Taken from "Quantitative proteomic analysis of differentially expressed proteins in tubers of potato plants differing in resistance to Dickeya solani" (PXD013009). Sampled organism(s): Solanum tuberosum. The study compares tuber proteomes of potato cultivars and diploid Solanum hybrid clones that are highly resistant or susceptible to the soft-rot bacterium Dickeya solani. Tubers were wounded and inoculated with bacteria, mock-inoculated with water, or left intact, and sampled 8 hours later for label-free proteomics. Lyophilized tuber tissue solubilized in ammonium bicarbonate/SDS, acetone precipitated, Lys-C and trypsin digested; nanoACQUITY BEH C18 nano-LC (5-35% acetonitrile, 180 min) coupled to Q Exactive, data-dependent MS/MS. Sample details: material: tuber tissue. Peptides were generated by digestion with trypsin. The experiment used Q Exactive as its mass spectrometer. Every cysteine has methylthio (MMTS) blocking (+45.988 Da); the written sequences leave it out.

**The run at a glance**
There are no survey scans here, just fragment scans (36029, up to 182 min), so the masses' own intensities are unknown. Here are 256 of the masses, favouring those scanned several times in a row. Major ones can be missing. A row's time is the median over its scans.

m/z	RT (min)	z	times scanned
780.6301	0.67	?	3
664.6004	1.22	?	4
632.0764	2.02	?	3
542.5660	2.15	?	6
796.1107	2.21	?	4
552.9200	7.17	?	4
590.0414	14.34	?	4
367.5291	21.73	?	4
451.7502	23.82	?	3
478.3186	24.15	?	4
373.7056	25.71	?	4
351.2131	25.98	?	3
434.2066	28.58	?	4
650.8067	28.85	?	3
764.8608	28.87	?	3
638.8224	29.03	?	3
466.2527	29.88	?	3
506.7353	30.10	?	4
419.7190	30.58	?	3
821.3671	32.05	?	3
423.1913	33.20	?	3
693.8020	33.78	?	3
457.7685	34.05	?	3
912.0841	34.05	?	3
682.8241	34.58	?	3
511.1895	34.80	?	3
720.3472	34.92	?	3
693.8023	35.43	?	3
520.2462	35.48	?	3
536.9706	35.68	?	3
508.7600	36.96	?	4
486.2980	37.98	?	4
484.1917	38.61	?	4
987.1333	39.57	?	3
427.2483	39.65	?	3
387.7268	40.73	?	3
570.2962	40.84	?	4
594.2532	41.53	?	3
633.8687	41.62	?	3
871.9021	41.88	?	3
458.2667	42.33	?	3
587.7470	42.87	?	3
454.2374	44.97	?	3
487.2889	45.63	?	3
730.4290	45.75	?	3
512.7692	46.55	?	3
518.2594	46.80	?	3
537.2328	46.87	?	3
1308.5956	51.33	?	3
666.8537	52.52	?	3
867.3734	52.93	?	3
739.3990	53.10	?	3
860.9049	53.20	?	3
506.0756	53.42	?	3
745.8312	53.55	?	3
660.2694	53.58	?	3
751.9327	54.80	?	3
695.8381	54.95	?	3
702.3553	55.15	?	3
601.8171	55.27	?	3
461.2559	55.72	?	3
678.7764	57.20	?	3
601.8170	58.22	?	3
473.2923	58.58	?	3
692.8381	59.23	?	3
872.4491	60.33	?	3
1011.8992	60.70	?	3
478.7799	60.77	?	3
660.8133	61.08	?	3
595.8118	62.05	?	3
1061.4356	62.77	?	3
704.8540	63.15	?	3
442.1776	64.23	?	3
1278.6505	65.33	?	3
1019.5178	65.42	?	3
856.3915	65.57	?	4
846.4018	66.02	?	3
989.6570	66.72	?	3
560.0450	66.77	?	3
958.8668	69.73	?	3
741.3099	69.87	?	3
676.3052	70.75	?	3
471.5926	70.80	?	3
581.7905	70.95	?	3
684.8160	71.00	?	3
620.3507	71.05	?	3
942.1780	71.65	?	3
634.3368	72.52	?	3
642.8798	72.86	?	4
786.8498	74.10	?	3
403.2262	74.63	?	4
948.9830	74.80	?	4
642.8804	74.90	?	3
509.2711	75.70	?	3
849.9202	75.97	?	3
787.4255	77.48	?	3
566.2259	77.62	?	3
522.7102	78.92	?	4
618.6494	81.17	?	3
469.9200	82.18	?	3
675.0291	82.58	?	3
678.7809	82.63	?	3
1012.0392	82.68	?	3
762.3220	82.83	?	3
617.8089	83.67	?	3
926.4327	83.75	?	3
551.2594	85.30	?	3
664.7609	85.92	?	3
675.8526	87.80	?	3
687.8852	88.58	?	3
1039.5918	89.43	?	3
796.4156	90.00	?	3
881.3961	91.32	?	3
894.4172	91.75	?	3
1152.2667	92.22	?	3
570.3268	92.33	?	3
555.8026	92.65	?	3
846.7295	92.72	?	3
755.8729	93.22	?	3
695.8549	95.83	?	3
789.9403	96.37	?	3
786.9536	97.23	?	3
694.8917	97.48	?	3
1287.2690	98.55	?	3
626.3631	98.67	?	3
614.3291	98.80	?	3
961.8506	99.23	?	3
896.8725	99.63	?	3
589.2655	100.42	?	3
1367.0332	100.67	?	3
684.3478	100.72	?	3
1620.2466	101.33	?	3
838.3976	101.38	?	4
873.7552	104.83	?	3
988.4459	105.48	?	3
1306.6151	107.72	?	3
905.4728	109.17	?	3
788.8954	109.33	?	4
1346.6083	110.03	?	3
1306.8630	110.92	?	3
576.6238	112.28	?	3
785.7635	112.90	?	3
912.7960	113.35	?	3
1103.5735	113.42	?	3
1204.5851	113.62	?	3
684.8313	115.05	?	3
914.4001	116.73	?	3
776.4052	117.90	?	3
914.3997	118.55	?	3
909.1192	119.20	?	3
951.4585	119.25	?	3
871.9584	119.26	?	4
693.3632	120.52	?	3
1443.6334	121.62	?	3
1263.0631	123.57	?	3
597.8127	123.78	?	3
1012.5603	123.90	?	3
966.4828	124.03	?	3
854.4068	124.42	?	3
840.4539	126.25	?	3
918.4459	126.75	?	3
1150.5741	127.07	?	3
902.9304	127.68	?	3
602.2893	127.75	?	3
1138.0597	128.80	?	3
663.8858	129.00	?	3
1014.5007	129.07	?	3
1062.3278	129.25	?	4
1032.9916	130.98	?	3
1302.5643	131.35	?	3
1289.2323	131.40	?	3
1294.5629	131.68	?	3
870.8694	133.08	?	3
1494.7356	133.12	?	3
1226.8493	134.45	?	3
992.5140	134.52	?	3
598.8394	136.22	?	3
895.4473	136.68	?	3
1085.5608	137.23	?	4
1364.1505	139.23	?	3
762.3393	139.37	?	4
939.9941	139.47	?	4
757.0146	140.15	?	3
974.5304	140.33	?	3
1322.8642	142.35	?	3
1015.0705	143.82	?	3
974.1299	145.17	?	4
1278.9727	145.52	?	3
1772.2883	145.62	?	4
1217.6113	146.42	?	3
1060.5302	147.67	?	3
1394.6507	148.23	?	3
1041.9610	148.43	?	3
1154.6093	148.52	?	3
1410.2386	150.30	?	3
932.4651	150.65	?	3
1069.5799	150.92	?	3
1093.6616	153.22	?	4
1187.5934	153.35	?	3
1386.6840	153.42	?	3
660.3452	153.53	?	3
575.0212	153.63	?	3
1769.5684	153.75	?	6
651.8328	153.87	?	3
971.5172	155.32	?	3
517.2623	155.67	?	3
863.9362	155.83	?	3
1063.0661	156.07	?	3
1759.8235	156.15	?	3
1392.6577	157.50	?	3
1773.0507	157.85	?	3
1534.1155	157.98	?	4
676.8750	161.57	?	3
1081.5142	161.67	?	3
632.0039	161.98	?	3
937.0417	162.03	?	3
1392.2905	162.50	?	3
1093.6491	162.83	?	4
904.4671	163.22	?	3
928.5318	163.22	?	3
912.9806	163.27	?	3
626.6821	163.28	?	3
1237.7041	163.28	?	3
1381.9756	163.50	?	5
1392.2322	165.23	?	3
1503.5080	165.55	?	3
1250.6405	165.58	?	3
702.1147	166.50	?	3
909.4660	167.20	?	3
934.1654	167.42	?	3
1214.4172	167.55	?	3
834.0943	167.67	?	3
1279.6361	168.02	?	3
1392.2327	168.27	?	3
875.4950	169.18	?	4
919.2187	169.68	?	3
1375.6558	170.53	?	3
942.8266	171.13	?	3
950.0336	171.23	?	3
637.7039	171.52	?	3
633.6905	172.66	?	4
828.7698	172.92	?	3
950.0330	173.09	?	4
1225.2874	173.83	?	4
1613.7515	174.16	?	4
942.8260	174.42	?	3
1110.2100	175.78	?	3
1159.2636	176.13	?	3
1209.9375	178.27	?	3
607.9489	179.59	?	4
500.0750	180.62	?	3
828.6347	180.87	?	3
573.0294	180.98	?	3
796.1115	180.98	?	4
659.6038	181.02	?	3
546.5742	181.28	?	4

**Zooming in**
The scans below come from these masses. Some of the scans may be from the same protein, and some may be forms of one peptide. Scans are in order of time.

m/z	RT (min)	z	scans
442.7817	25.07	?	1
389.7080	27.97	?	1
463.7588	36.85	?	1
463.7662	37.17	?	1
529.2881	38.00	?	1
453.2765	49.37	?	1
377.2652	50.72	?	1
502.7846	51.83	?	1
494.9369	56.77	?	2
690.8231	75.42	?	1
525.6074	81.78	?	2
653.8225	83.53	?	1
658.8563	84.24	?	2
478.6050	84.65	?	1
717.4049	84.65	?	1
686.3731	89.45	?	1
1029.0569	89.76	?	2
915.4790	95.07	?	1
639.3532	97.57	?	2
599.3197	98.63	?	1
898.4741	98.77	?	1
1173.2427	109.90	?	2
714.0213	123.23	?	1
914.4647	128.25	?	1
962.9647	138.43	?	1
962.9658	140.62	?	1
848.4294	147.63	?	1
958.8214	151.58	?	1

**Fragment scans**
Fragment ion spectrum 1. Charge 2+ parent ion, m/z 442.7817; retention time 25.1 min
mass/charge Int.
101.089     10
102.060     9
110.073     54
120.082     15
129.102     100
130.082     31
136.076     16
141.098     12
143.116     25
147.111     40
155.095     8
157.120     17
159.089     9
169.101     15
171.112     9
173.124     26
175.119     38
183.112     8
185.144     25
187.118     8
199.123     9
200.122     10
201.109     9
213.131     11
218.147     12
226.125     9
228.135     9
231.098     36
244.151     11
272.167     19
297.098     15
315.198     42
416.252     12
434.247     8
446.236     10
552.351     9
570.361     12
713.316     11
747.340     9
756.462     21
Peak labels:
y1-H2O: 129.102
y1: 147.111
y2: 218.147
y3: 315.198
y4: 416.252
b6-H2O: 552.351
b6: 570.361
y8: 756.462
Leading candidate: KGGLITPAK
Estimated confidence: 99%
Source protein: Nop domain-containing protein (KY290_037619, A0ABQ7TXB0)

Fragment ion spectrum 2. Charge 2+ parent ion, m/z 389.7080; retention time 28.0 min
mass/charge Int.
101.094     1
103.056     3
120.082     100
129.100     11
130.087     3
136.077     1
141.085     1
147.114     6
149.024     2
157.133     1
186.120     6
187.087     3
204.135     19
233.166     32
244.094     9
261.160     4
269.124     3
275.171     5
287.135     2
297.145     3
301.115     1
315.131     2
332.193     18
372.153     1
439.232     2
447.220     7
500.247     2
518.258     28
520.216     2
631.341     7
Peak labels:
immonium F: 120.082
y1-NH3: 130.087
y1: 147.114
y2: 204.135
a2: 233.166
int. ADG: 244.094
b2: 261.160
y3: 275.171
int. DGAG: 301.115
int. ADGA: 315.131
b3: 332.193
b4: 447.220
y6-H2O: 500.247
y6: 518.258
y7: 631.341
Leading candidate: FLADGAGK
Estimated confidence: 99%
Source protein: Glutaredoxin-dependent peroxiredoxin (M1A288)

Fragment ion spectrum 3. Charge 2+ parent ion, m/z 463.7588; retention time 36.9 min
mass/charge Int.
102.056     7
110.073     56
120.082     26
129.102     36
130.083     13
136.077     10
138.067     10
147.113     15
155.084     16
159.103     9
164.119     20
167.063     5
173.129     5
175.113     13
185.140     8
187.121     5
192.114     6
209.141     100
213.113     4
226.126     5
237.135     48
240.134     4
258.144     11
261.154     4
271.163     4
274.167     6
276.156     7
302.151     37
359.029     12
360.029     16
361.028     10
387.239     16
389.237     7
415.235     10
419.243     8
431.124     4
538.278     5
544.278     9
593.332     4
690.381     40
Peak labels:
immonium E: 102.056
immonium H: 110.073
immonium F: 120.082
y1-H2O: 129.102
y1: 147.113
a2: 209.141
b2: 237.135
y2-H2O: 258.144
y2: 276.156
int. PGF: 302.151
y3: 389.237
int. PGFI: 415.235
b5: 538.278
int. PGFIE: 544.278
y5: 593.332
y6: 690.381
Leading candidate: HVPGFIEK
Estimated confidence: 99%
Source protein: Glutaredoxin-dependent peroxiredoxin (M1A288)

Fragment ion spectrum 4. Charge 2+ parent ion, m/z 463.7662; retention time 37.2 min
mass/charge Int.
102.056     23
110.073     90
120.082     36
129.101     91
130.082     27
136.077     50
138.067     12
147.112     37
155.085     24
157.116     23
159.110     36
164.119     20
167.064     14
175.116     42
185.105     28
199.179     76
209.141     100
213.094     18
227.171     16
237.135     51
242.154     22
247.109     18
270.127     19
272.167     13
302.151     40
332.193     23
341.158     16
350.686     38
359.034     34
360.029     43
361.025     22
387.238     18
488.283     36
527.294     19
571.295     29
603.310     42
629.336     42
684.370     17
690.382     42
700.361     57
Peak labels:
y1-H2O: 129.101
y1: 147.112
a2: 199.179
y3: 332.193
y7^2: 350.686
y5: 488.283
y6: 603.310
y7: 700.361
Leading candidate: ILPDGVNAK
Estimated confidence: 80%
Source protein: a variant or close relative of 60S ribosomal protein L10 (KY290_027145, A0ABQ7UNM3), if the peptide is right

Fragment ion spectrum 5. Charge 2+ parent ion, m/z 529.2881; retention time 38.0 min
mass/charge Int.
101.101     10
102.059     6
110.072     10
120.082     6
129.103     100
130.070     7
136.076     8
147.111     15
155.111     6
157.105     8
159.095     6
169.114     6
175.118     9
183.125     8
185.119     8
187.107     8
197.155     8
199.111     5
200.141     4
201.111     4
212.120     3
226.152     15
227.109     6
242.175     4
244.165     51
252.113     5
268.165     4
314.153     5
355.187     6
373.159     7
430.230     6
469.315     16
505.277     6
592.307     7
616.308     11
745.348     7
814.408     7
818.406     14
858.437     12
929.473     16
Peak labels:
y1-H2O: 129.103
y1: 147.111
immonium W: 159.095
b2: 200.141
y2: 244.165
y4: 430.230
y5: 616.308
y6: 745.348
b7: 814.408
y7: 858.437
y8: 929.473
Leading candidate: KALEWGEPK
Estimated confidence: 99%
Source protein: Xylose isomerase (KY290_032569, A0ABQ7UCG4)

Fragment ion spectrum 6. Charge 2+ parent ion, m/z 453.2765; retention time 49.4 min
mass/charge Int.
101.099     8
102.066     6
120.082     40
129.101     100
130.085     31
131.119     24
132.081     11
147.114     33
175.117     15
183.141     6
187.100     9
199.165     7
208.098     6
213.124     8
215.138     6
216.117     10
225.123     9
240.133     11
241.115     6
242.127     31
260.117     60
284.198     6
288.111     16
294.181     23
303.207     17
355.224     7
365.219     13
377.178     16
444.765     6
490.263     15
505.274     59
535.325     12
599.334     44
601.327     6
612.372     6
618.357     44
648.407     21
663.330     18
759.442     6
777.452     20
Peak labels:
immonium F: 120.082
y1-H2O: 129.101
y1-NH3: 130.085
y1: 147.114
b2-H2O: 240.133
int. LGL: 284.198
y2: 294.181
y3: 365.219
p-NH3^2: 444.765
y5: 535.325
b6: 612.372
y6: 648.407
b7: 759.442
y7: 777.452
Leading candidate: KELGLAFK
Estimated confidence: 99%
Source protein: glycine--tRNA ligase (KY290_019018, A0ABQ7VFV0)

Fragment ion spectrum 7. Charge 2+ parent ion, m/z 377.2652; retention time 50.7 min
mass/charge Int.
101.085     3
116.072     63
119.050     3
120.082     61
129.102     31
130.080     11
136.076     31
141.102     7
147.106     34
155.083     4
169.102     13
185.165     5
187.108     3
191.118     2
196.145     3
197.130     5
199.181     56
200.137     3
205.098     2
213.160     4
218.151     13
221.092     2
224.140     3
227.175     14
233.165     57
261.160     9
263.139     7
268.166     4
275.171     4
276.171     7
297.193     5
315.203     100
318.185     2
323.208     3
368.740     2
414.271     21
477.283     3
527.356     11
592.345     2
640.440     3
Peak labels:
y1-H2O: 129.102
a2: 199.181
y2: 218.151
b2: 227.175
int. VPA: 268.166
y3-H2O: 297.193
y3: 315.203
y4: 414.271
y5: 527.356
y6: 640.440
Leading candidate: LIIVPAK
Estimated confidence: 99%
Source protein: glycine--tRNA ligase (KY290_019018, A0ABQ7VFV0)

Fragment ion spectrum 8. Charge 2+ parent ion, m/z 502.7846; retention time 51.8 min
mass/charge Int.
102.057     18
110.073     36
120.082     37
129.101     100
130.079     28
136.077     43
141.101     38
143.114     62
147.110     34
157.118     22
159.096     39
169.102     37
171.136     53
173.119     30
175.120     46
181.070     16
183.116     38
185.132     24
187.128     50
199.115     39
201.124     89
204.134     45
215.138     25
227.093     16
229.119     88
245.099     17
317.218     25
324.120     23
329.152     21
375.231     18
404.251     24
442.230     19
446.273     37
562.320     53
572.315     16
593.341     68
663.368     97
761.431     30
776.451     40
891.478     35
Peak labels:
y1-H2O: 129.101
y1: 147.110
a2: 201.124
y2: 204.134
b2: 229.119
y3: 317.218
y4: 404.251
y6: 562.320
y7: 663.368
y8: 776.451
y9: 891.478
Leading candidate: IDITGTSIGK
Estimated confidence: 99%
Source protein: glycine--tRNA ligase (KY290_019018, A0ABQ7VFV0)

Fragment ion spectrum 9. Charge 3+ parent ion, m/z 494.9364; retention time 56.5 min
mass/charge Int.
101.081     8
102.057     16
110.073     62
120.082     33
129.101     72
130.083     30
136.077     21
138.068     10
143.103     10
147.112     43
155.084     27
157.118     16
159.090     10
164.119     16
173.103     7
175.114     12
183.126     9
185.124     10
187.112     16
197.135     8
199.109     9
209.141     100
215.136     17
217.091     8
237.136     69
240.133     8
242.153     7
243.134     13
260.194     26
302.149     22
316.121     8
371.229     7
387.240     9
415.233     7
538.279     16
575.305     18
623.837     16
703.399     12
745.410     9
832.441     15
Compared with scan 3, the neutral mass is about 556.28 Da heavier. Shared peaks include that scan's b2, b5 and y1. Moved by the same mass: scan 3's y2 to 832.441 (y7 here).
Peak labels:
immonium H: 110.073
immonium F: 120.082
y1-H2O: 129.101
y1: 147.112
a2: 209.141
b2: 237.136
int. IE: 243.134
y2: 260.194
int. PGF: 302.149
y3-H2O: 371.229
int. PGFI: 415.233
b5: 538.279
y5: 575.305
y11^2: 623.837
y6: 703.399
y7: 832.441
Leading candidate: HVPGFIEKADELK
Estimated confidence: 99%
Source protein: Glutaredoxin-dependent peroxiredoxin (M1A288)

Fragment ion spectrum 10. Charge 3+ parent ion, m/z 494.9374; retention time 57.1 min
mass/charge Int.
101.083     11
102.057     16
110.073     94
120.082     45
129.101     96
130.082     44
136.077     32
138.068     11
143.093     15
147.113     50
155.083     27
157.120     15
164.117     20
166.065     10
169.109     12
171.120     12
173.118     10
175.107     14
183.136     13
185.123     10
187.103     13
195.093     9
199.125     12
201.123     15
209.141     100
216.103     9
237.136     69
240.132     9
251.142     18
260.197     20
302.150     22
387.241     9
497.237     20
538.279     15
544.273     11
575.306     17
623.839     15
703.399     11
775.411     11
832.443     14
The same precursor as scan 9. Shared peaks include scan 9's b2, b5, y1, y2, y5, y6, y7 and y11^2.
Peak labels:
immonium H: 110.073
immonium F: 120.082
y1-H2O: 129.101
y1: 147.113
int. PG: 155.083
b4-H2O^2: 187.103
a2: 209.141
b2: 237.136
y2: 260.197
int. PGF: 302.150
b5: 538.279
y5: 575.306
y11^2: 623.839
y6: 703.399
y7: 832.443
Leading candidate: HVPGFIEKADELK
Estimated confidence: 99%
Source protein: Glutaredoxin-dependent peroxiredoxin (M1A288)

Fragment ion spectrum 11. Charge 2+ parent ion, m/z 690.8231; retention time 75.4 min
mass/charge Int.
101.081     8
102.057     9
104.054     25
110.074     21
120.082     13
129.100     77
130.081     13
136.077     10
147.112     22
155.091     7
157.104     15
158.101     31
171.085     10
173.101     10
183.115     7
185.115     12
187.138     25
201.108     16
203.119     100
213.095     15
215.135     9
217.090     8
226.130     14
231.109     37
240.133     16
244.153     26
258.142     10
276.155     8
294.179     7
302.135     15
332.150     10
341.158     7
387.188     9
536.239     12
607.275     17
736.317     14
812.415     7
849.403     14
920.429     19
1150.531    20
Peak labels:
immonium M: 104.054
y1-H2O: 129.100
y1: 147.112
a2: 203.119
y2-H2O: 258.142
y2: 276.155
int. TEA: 302.135
y3-H2O: 387.188
y4: 536.239
y5: 607.275
y6: 736.317
y7: 849.403
y8: 920.429
y10: 1150.531
Leading candidate: MVTEALEAMEEK
Estimated confidence: 99%
Source protein: a variant or close relative of glycine--tRNA ligase (KY290_019018, A0ABQ7VFV0)

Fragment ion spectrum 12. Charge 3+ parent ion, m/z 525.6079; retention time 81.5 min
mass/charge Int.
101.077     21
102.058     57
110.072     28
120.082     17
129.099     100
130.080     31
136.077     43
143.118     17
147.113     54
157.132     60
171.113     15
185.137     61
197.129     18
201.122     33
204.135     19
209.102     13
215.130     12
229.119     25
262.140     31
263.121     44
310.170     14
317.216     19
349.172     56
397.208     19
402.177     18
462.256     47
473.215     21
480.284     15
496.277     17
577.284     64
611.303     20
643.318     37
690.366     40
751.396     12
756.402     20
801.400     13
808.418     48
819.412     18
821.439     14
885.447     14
Peak labels:
immonium H: 110.072
immonium Y: 136.077
int. LG-CO: 143.118
y1: 147.113
int. LG: 171.113
int. LS: 201.122
int. HA: 209.102
int. LD: 229.119
y2: 262.140
y3: 349.172
b3: 402.177
y4: 462.256
b4: 473.215
y5: 577.284
b6: 643.318
y6: 690.366
b7: 756.402
y7-H2O: 801.400
y7: 819.412
b8: 885.447
Leading candidate: YTHALGLELDLSDK
Estimated confidence: 99%
Source protein: Glutaredoxin-dependent peroxiredoxin (M1A288)
Probable co-eluting peptide: GALGGDVYLGK (2+, m/z 525.29): y2 204.135, y3 317.216, y4 480.284, y7 751.396, y8 808.418

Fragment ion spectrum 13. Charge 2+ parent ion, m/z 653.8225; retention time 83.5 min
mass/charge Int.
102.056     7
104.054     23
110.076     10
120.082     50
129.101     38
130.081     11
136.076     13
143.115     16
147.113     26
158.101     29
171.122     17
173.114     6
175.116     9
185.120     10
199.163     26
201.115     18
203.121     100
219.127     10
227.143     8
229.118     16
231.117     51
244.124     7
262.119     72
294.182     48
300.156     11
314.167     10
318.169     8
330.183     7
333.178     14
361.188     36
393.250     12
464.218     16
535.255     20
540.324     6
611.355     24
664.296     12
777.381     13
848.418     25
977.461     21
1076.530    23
Peak labels:
immonium E: 102.056
immonium M: 104.054
y1-H2O: 129.101
y1: 147.113
a2: 203.121
b2: 231.117
int. VEA: 300.156
b3: 330.183
y3: 333.178
y4: 464.218
y5: 535.255
y6: 664.296
y7: 777.381
y8: 848.418
y9: 977.461
y10: 1076.530
Leading candidate: MVVEALEAMGEK
Estimated confidence: 99%
Source protein: glycine--tRNA ligase (KY290_019018, A0ABQ7VFV0)

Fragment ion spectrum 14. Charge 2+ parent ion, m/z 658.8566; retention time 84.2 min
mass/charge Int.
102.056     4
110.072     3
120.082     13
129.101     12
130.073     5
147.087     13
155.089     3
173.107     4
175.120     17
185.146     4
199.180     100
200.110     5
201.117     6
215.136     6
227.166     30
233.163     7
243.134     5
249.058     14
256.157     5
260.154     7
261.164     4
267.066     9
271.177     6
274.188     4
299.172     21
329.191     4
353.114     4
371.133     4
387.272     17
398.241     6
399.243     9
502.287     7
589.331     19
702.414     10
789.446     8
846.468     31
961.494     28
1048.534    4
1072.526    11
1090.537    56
Peak labels:
immonium E: 102.056
y1: 175.120
a2: 199.180
int. IE: 243.134
y2: 274.188
y3: 387.272
y5: 589.331
y6: 702.414
y7: 789.446
y8: 846.468
y9: 961.494
y10-H2O: 1072.526
y10: 1090.537
Leading candidate: LIEDGSLSDLVR
Estimated confidence: 99%
Source protein: Xylose isomerase (KY290_032569, A0ABQ7UCG4)

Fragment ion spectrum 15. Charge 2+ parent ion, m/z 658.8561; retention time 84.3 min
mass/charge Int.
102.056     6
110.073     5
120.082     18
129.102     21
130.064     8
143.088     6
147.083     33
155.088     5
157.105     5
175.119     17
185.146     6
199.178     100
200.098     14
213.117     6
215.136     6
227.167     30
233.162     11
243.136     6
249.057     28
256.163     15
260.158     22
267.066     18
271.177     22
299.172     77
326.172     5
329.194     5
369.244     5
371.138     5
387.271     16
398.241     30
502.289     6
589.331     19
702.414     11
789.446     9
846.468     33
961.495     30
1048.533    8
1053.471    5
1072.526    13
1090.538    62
Same precursor as scan 14 and at about the same time. Recurring here: that scan's y1, y3, y5, y6, y7, y8, y9 and y10.
Peak labels:
immonium E: 102.056
y1: 175.119
a2: 199.178
int. IE: 243.136
y3: 387.271
y5: 589.331
y6: 702.414
y7: 789.446
y8: 846.468
y9: 961.495
y10-H2O: 1072.526
y10: 1090.538
Leading candidate: LIEDGSLSDLVR
Estimated confidence: 99%
Source protein: Xylose isomerase (KY290_032569, A0ABQ7UCG4)

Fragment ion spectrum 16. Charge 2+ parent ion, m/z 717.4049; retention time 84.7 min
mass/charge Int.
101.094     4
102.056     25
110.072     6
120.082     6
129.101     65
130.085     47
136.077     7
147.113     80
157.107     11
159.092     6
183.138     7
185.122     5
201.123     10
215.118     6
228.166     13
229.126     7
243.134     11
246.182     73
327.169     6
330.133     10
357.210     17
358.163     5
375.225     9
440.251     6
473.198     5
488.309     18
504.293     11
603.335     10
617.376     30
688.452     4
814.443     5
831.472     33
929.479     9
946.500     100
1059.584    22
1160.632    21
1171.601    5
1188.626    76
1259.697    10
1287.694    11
Peak labels:
immonium E: 102.056
y1-H2O: 129.101
y1-NH3: 130.085
immonium Y: 136.077
y1: 147.113
int. LE: 243.134
y2: 246.182
int. VDD: 330.133
y3-H2O: 357.210
int. DLE: 358.163
y3: 375.225
y4: 488.309
b4: 504.293
y5: 603.335
b5: 617.376
b7-NH3: 814.443
b7: 831.472
b8-NH3: 929.479
b8: 946.500
b9: 1059.584
a10: 1160.632
b10-NH3: 1171.601
b10: 1188.626
y11-H2O: 1259.697
b11: 1287.694
Leading candidate: RYALLVDDLEVK
Estimated confidence: 99%
Source protein: Glutaredoxin-dependent peroxiredoxin (M1A288)

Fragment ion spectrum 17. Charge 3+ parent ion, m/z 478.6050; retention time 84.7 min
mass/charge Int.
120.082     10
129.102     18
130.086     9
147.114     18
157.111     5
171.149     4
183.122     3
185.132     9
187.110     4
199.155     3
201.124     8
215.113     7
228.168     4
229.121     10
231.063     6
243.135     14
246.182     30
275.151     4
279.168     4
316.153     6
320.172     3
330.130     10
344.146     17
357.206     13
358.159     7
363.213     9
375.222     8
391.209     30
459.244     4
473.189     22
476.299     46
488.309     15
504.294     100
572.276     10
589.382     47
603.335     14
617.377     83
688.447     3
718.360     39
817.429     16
The same neutral mass as scan 16, in a different charge state and at about the same time. The peaks in common include that scan's b4, b5, y1, y2, y3, y4 and y5.
Peak labels:
y1-H2O: 129.102
y1-NH3: 130.086
y1: 147.114
int. LE: 243.135
y2: 246.182
b2: 320.172
int. VDD: 330.130
int. DDL: 344.146
int. DLE: 358.159
a3: 363.213
y3: 375.222
b3: 391.209
int. DDLE: 473.189
a4: 476.299
y4: 488.309
b4: 504.294
a5: 589.382
y5: 603.335
b5: 617.377
y6: 718.360
y7: 817.429
Leading candidate: RYALLVDDLEVK
Estimated confidence: 99%
Source protein: Glutaredoxin-dependent peroxiredoxin (M1A288)

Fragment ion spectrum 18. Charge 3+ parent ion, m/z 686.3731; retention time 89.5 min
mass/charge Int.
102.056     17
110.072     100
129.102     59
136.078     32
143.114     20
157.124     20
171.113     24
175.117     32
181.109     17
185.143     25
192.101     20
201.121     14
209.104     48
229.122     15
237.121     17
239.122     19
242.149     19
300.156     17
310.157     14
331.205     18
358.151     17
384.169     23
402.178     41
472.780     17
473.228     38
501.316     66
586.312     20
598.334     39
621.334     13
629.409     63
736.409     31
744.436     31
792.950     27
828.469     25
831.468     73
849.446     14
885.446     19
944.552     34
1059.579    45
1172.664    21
Against scan 12, the neutral mass is about 482.30 Da heavier. Shared peaks include scan 12's b3 and b8. Shifted by that mass: scan 12's y1 to 629.409 (y6 here), y2 to 744.436 (y7 here), y3 to 831.468 (y8 here), y4 to 944.552 (y9 here), y5 to 1059.579 (y10 here).
Peak labels:
immonium E: 102.056
immonium H: 110.072
immonium Y: 136.078
int. LG: 171.113
y1: 175.117
int. HA-CO: 181.109
int. LS: 201.121
int. HA: 209.104
a2: 237.121
int. ALG: 242.149
int. GLE: 300.156
y3: 331.205
b3-H2O: 384.169
b3: 402.178
y9^2: 472.780
y5: 501.316
y17^3: 598.334
y6: 629.409
y14^2: 736.409
y7: 744.436
y15^2: 792.950
y16^2: 828.469
y8: 831.468
b8: 885.446
y9: 944.552
y10: 1059.579
y11: 1172.664
Leading candidate: YTHALGLELDLSDKGLGVR
Estimated confidence: 99%
Source protein: Glutaredoxin-dependent peroxiredoxin (M1A288)

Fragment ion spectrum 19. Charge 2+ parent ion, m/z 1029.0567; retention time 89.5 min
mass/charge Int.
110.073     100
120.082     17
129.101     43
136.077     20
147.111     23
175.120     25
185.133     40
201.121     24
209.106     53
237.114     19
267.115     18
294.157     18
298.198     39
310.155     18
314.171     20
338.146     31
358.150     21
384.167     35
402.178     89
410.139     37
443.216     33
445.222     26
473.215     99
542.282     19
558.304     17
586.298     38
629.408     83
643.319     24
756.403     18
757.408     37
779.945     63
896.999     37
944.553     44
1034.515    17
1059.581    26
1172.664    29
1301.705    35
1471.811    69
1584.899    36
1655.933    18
Same neutral mass as scan 18, at another charge and at about the same time. Shared peaks include that scan's b3, y1, y6, y9, y10 and y11.
Peak labels:
immonium H: 110.073
immonium Y: 136.077
y1: 175.120
int. HA: 209.106
b3-H2O: 384.167
b3: 402.178
a4: 445.222
b4: 473.215
a5: 558.304
b5: 586.298
y6: 629.408
b6: 643.319
b7: 756.403
y17^2: 896.999
y9: 944.553
y10: 1059.581
y11: 1172.664
y12: 1301.705
y14: 1471.811
y15: 1584.899
y16: 1655.933
Leading candidate: YTHALGLELDLSDKGLGVR
Estimated confidence: 99%
Source protein: Glutaredoxin-dependent peroxiredoxin (M1A288)

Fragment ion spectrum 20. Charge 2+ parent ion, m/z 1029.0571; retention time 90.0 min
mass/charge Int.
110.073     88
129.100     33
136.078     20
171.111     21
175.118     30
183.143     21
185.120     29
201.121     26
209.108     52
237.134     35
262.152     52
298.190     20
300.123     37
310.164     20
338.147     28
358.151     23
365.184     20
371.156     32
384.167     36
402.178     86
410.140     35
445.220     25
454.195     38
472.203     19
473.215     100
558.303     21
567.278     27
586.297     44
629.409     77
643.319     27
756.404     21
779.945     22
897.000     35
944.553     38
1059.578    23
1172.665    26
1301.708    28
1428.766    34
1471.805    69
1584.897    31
The same precursor as scan 19. Recurring here: scan 19's y6, y9, y10, y11, y12, y14, y15 and y17^2.
Peak labels:
immonium H: 110.073
immonium Y: 136.078
int. LG: 171.111
y1: 175.118
b3-H2O: 384.167
b3: 402.178
a4: 445.220
b4: 473.215
a5: 558.303
b5: 586.297
y6: 629.409
b6: 643.319
b7: 756.404
y17^2: 897.000
y9: 944.553
y10: 1059.578
y11: 1172.665
y12: 1301.708
y14: 1471.805
y15: 1584.897
Leading candidate: YTHALGLELDLSDKGLGVR
Estimated confidence: 99%
Source protein: Glutaredoxin-dependent peroxiredoxin (M1A288)

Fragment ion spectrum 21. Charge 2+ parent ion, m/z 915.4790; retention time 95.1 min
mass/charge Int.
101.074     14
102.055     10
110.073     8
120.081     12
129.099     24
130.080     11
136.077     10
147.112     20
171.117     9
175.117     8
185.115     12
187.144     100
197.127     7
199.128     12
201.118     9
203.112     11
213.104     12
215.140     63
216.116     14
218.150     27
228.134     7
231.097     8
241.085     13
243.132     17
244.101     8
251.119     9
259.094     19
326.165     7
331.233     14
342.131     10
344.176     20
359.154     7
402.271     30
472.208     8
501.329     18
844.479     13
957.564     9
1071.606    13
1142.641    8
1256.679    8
Peak labels:
immonium E: 102.055
y1: 147.112
a2: 187.144
b2-H2O: 197.127
b2: 215.140
y2: 218.150
int. NL: 228.134
int. ET: 231.097
int. LE: 243.132
int. EE: 259.094
y3: 331.233
y4: 402.271
y8: 844.479
y9: 957.564
y10: 1071.606
y11: 1142.641
y12: 1256.679
Leading candidate: TLEETNANLDEVVALAK
Estimated confidence: 99%
Source protein: Xylose isomerase (KY290_032569, A0ABQ7UCG4)

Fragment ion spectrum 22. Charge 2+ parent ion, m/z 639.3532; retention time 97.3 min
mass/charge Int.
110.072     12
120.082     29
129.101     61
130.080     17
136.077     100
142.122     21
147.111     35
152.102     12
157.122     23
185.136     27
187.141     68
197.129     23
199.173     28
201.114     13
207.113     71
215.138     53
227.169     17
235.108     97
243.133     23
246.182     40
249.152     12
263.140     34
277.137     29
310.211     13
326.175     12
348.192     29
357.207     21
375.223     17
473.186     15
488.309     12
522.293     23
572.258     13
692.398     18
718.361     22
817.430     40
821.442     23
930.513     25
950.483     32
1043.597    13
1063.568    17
Relative to scan 17, the neutral mass is about 156.10 Da lighter. Shared peaks include that scan's y1, y2, y3, y4, y6 and y7. Shifted by that mass: that scan's b3 to 235.108 (b2 here), b4 to 348.192 (b3 here).
Peak labels:
y1-H2O: 129.101
immonium Y: 136.077
y1: 147.111
a2: 207.113
int. LE-CO: 215.138
b2: 235.108
int. LE: 243.133
y2: 246.182
b3: 348.192
y3-H2O: 357.207
y3: 375.223
int. DDLE: 473.186
y4: 488.309
y6: 718.361
y7: 817.430
y8: 930.513
y9: 1043.597
Leading candidate: YALLVDDLEVK
Estimated confidence: 99%
Source protein: Glutaredoxin-dependent peroxiredoxin (M1A288)

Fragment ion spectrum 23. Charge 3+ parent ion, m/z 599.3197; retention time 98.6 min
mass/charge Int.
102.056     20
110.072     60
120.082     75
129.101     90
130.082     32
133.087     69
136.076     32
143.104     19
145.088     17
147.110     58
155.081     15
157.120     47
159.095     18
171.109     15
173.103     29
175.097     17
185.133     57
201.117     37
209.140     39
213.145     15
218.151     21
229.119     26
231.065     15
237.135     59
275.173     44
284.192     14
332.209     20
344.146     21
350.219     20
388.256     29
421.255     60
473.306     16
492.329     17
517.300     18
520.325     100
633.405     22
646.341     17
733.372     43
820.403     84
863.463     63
Peak labels:
immonium E: 102.056
immonium H: 110.072
y1-H2O: 129.101
a2: 209.140
y2: 218.151
int. LD: 229.119
b2: 237.135
y3: 275.173
b3-H2O: 332.209
int. LDD: 344.146
b3: 350.219
y4: 388.256
b4: 421.255
a5: 492.329
y5: 517.300
b5: 520.325
b6: 633.405
y6: 646.341
y7: 733.372
y8: 820.403
b8: 863.463
Leading candidate: HVLAVLDDLSSEELGAK
Estimated confidence: 99%
Source protein: glycine--tRNA ligase (KY290_019018, A0ABQ7VFV0)

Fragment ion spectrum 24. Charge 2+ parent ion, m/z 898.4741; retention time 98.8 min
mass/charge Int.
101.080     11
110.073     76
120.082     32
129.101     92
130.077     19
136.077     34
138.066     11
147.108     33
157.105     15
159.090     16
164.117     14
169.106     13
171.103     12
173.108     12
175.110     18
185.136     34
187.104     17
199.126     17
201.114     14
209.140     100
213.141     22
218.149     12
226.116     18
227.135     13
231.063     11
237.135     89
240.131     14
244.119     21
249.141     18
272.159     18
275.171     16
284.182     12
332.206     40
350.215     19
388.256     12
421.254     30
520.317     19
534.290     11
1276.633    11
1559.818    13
The same neutral mass as scan 23, in a different charge state and at about the same time. The peaks in common include scan 23's b2, b3, b4, b5, y2, y3 and y4.
Peak labels:
immonium H: 110.073
y1-H2O: 129.101
a2: 209.140
y2: 218.149
int. DD: 231.063
b2: 237.135
y3: 275.171
b3-H2O: 332.206
b3: 350.215
y4: 388.256
b4: 421.254
b5: 520.317
y12: 1276.633
y15: 1559.818
Leading candidate: HVLAVLDDLSSEELGAK
Estimated confidence: 90%
Source protein: glycine--tRNA ligase (KY290_019018, A0ABQ7VFV0)

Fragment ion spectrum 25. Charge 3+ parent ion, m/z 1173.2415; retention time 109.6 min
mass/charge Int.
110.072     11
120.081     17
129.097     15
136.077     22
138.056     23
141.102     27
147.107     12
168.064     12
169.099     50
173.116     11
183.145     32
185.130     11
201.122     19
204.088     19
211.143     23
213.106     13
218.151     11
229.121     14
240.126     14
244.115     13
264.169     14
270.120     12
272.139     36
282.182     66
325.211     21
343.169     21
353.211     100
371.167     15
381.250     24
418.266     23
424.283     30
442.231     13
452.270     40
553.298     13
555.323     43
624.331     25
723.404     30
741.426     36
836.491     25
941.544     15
Peak labels:
immonium H: 110.072
immonium F: 120.081
immonium Y: 136.077
a2: 141.102
b2: 169.099
int. IA: 185.130
y2-NH3: 201.122
int. PI: 211.143
y2: 218.151
b3-H2O: 264.169
b3: 282.182
int. PIAV: 381.250
y4: 418.266
int. PIAVGD: 553.298
y5: 555.323
b7: 624.331
b8: 723.404
y7: 741.426
b9: 836.491
y9: 941.544
Leading candidate: APIAVGDVIPDGTVSYFDEQDQMQTVSVHSLAK
Estimated confidence: 90%
Source protein: Glutaredoxin-dependent peroxiredoxin (M1A288)

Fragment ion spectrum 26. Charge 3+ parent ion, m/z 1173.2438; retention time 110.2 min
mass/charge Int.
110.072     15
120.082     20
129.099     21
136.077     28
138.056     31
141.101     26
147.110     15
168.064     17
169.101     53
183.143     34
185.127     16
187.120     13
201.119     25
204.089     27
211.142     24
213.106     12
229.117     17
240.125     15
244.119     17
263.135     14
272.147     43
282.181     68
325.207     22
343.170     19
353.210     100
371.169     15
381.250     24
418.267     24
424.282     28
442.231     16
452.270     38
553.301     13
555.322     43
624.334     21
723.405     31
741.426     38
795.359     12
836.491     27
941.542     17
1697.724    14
The same precursor as scan 25. The peaks in common include that scan's b3, b7, b8, b9, y4, y5, y7 and y9.
Peak labels:
immonium H: 110.072
immonium F: 120.082
immonium Y: 136.077
a2: 141.101
b3: 282.181
int. PIAV: 381.250
y4: 418.267
int. PIAVGD: 553.301
y5: 555.322
b7: 624.334
b8: 723.405
y7: 741.426
b9: 836.491
y9: 941.542
Leading candidate: APIAVGDVIPDGTVSYFDEQDQMQTVSVHSLAK
Estimated confidence: 90%
Source protein: Glutaredoxin-dependent peroxiredoxin (M1A288)

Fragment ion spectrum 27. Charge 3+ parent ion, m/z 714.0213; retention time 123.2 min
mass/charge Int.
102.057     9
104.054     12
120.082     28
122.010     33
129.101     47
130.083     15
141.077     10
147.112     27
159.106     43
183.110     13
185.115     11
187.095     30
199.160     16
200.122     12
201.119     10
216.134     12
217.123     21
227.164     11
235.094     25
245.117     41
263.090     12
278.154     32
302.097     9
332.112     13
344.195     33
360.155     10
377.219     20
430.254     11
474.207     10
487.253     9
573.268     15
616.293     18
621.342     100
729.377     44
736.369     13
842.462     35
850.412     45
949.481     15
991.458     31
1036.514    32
Peak labels:
immonium M: 104.054
immonium F: 120.082
y1-H2O: 129.101
y1: 147.112
b2: 216.134
int. LC-CO: 235.094
int. LC: 263.090
y2: 278.154
int. PFV: 344.195
int. DPF: 360.155
y3: 377.219
b5: 487.253
b6: 616.293
y5: 621.342
b7: 729.377
y6: 736.369
b8: 842.462
y7: 850.412
y8: 949.481
b9: 991.458
y9: 1036.514
Leading candidate: SKGVDEILCISVNDPFVMK
Estimated confidence: 99%
Source protein: Glutaredoxin-dependent peroxiredoxin (M1A288)

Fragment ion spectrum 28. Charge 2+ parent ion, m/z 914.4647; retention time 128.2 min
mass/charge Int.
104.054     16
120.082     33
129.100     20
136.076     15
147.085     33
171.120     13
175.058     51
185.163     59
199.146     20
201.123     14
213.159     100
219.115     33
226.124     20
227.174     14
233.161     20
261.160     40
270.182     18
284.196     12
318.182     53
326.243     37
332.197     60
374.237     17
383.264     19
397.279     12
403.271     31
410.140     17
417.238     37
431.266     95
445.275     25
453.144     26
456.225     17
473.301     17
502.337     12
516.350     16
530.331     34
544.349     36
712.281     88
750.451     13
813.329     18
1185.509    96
Peak labels:
immonium M: 104.054
immonium F: 120.082
a2: 185.163
b2: 213.159
int. FAV: 318.182
b3: 326.243
int. IFA: 332.197
int. IFAV: 431.266
a5: 516.350
b5: 544.349
y6: 712.281
y7: 813.329
y11: 1185.509
Leading candidate: VIIFAVPGAFTPTCSMK
Estimated confidence: 90%
Source protein: Glutaredoxin-dependent peroxiredoxin (M1A288)

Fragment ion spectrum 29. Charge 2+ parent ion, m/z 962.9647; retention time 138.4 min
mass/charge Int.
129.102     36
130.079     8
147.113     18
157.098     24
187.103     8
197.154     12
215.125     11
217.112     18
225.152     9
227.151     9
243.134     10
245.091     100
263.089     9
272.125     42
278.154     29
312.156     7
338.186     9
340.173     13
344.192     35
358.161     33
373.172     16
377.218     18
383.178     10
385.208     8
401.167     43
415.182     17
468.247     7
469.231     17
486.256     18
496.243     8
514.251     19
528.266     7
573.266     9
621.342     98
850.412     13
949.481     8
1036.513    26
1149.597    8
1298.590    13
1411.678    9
Relative to scan 27, the neutral mass is about 215.13 Da lighter. The peaks in common include that scan's y1, y2, y3, y5, y7, y8 and y9. Moved by the same mass: that scan's b5 to 272.125 (b3 here), b6 to 401.167 (b4 here), b7 to 514.251 (b5 here).
Peak labels:
a2: 129.102
y1: 147.113
b2: 157.098
int. EI: 243.134
int. LC: 263.089
b3: 272.125
y2: 278.154
int. DEI: 358.161
a4: 373.172
y3: 377.218
b4: 401.167
a5: 486.256
b5-H2O: 496.243
b5: 514.251
y5: 621.342
y7: 850.412
y8: 949.481
y9: 1036.513
y10: 1149.597
y11: 1298.590
y12: 1411.678
Leading candidate: GVDEILCISVNDPFVMK
Estimated confidence: 99%
Source protein: Glutaredoxin-dependent peroxiredoxin (M1A288)

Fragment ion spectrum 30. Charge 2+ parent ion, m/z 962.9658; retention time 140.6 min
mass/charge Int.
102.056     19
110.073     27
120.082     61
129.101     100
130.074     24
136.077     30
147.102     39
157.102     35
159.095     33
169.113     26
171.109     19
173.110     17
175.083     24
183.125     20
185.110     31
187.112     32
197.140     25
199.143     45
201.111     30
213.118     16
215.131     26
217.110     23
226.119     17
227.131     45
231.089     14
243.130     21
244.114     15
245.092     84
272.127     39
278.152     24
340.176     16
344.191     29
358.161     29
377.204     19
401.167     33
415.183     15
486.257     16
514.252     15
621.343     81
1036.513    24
Same precursor as scan 29, but 2 min later. Recurring here: that scan's b3, b4, b5, y2, y5 and y9.
Peak labels:
immonium E: 102.056
immonium F: 120.082
a2: 129.101
b3: 272.127
y2: 278.152
int. DEI: 358.161
b4: 401.167
a5: 486.257
b5: 514.252
y5: 621.343
y9: 1036.513
Leading candidate: GVDEILCISVNDPFVMK
Estimated confidence: 90%
Source protein: Glutaredoxin-dependent peroxiredoxin (M1A288)

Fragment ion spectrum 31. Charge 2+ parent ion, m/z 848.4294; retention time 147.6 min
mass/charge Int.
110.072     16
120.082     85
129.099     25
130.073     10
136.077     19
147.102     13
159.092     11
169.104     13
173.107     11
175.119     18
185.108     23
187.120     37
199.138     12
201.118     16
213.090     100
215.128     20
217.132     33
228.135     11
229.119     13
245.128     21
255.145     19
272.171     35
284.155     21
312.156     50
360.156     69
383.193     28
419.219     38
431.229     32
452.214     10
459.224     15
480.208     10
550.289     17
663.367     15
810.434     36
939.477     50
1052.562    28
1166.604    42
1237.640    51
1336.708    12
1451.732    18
Peak labels:
immonium F: 120.082
y1: 175.119
a2: 217.132
int. NL: 228.135
b2: 245.128
y2-NH3: 255.145
y2: 272.171
int. PDV: 312.156
b3: 360.156
int. PDVA: 383.193
a4: 431.229
b4: 459.224
y5: 663.367
y6: 810.434
y7: 939.477
y8: 1052.562
y9: 1166.604
y10: 1237.640
y11: 1336.708
y12: 1451.732
Leading candidate: FPDVANLEFLMFPR
Estimated confidence: 99%
Source protein: glycine--tRNA ligase (KY290_019018, A0ABQ7VFV0)

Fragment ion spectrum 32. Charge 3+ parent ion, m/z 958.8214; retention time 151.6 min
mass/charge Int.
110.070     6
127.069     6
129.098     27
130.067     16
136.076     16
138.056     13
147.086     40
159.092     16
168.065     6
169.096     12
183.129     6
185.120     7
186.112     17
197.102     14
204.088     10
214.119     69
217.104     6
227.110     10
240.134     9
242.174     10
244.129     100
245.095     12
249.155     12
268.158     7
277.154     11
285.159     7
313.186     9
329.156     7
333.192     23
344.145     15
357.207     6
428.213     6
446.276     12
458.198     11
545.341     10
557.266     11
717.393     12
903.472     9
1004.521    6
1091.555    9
Peak labels:
immonium W: 159.092
b2: 214.119
b3: 313.186
y2: 333.192
int. VDE: 344.145
b4: 428.213
y3: 446.276
y4: 545.341
y6: 717.393
y7: 903.472
y8: 1004.521
y9: 1091.555
Leading candidate: VNVDEVASVIKEVTDGQSTWGDVLWK
Estimated confidence: 90%
Source protein: glycine--tRNA ligase (KY290_019018, A0ABQ7VFV0)

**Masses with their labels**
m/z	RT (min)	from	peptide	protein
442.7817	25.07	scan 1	KGGLITPAK	Nop domain-containing protein (A0ABQ7TXB0)
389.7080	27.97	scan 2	FLADGAGK	Glutaredoxin-dependent peroxiredoxin (M1A288)
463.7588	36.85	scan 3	HVPGFIEK	Glutaredoxin-dependent peroxiredoxin (M1A288)
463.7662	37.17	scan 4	ILPDGVNAK (uncertain)	a variant or close relative of 60S ribosomal protein L10 (A0ABQ7UNM3), if the peptide is right
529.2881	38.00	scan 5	KALEWGEPK	Xylose isomerase (A0ABQ7UCG4)
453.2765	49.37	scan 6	KELGLAFK	glycine--tRNA ligase (A0ABQ7VFV0)
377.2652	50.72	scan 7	LIIVPAK	glycine--tRNA ligase (A0ABQ7VFV0)
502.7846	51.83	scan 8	IDITGTSIGK	glycine--tRNA ligase (A0ABQ7VFV0)
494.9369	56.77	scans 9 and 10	HVPGFIEKADELK	Glutaredoxin-dependent peroxiredoxin (M1A288)
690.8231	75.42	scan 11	MVTEALEAMEEK	a variant or close relative of glycine--tRNA ligase (A0ABQ7VFV0)
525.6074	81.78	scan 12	YTHALGLELDLSDK	Glutaredoxin-dependent peroxiredoxin (M1A288)
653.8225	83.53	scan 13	MVVEALEAMGEK	glycine--tRNA ligase (A0ABQ7VFV0)
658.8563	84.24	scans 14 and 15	LIEDGSLSDLVR	Xylose isomerase (A0ABQ7UCG4)
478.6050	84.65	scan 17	RYALLVDDLEVK	Glutaredoxin-dependent peroxiredoxin (M1A288)
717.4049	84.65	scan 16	RYALLVDDLEVK	Glutaredoxin-dependent peroxiredoxin (M1A288)
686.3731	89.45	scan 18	YTHALGLELDLSDKGLGVR	Glutaredoxin-dependent peroxiredoxin (M1A288)
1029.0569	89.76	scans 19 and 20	YTHALGLELDLSDKGLGVR	Glutaredoxin-dependent peroxiredoxin (M1A288)
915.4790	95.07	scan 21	TLEETNANLDEVVALAK	Xylose isomerase (A0ABQ7UCG4)
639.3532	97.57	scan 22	YALLVDDLEVK	Glutaredoxin-dependent peroxiredoxin (M1A288)
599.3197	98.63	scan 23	HVLAVLDDLSSEELGAK	glycine--tRNA ligase (A0ABQ7VFV0)
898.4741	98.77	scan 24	HVLAVLDDLSSEELGAK	glycine--tRNA ligase (A0ABQ7VFV0)
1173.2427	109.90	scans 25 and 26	APIAVGDVIPDGTVSYFDEQDQMQTVSVHSLAK	Glutaredoxin-dependent peroxiredoxin (M1A288)
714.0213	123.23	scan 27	SKGVDEILCISVNDPFVMK	Glutaredoxin-dependent peroxiredoxin (M1A288)
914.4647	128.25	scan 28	VIIFAVPGAFTPTCSMK	Glutaredoxin-dependent peroxiredoxin (M1A288)
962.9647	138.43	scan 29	GVDEILCISVNDPFVMK	Glutaredoxin-dependent peroxiredoxin (M1A288)
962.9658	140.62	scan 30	GVDEILCISVNDPFVMK	Glutaredoxin-dependent peroxiredoxin (M1A288)
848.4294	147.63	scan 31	FPDVANLEFLMFPR	glycine--tRNA ligase (A0ABQ7VFV0)
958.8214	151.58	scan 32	VNVDEVASVIKEVTDGQSTWGDVLWK	glycine--tRNA ligase (A0ABQ7VFV0)

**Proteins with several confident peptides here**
- Scans 2, 3, 9, 10, 12, 16, 17, 18, 19, 20, 22, 25, 26, 27, 28, 29 and 30: 11 peptides of Glutaredoxin-dependent peroxiredoxin (M1A288). These scans cover residues 2-34, 38-86, 100-126 and 129-140 of its 162 residues.
- Scans 5, 14, 15 and 21: 3 peptides of Xylose isomerase (KY290_032569, A0ABQ7UCG4). These scans cover residues 704-720, 965-976 and 1003-1011 of its 1028 residues.
- Scans 6, 7, 8, 11, 13, 23, 24, 31 and 32: 8 peptides of glycine--tRNA ligase (KY290_019018, A0ABQ7VFV0) or of its close relatives.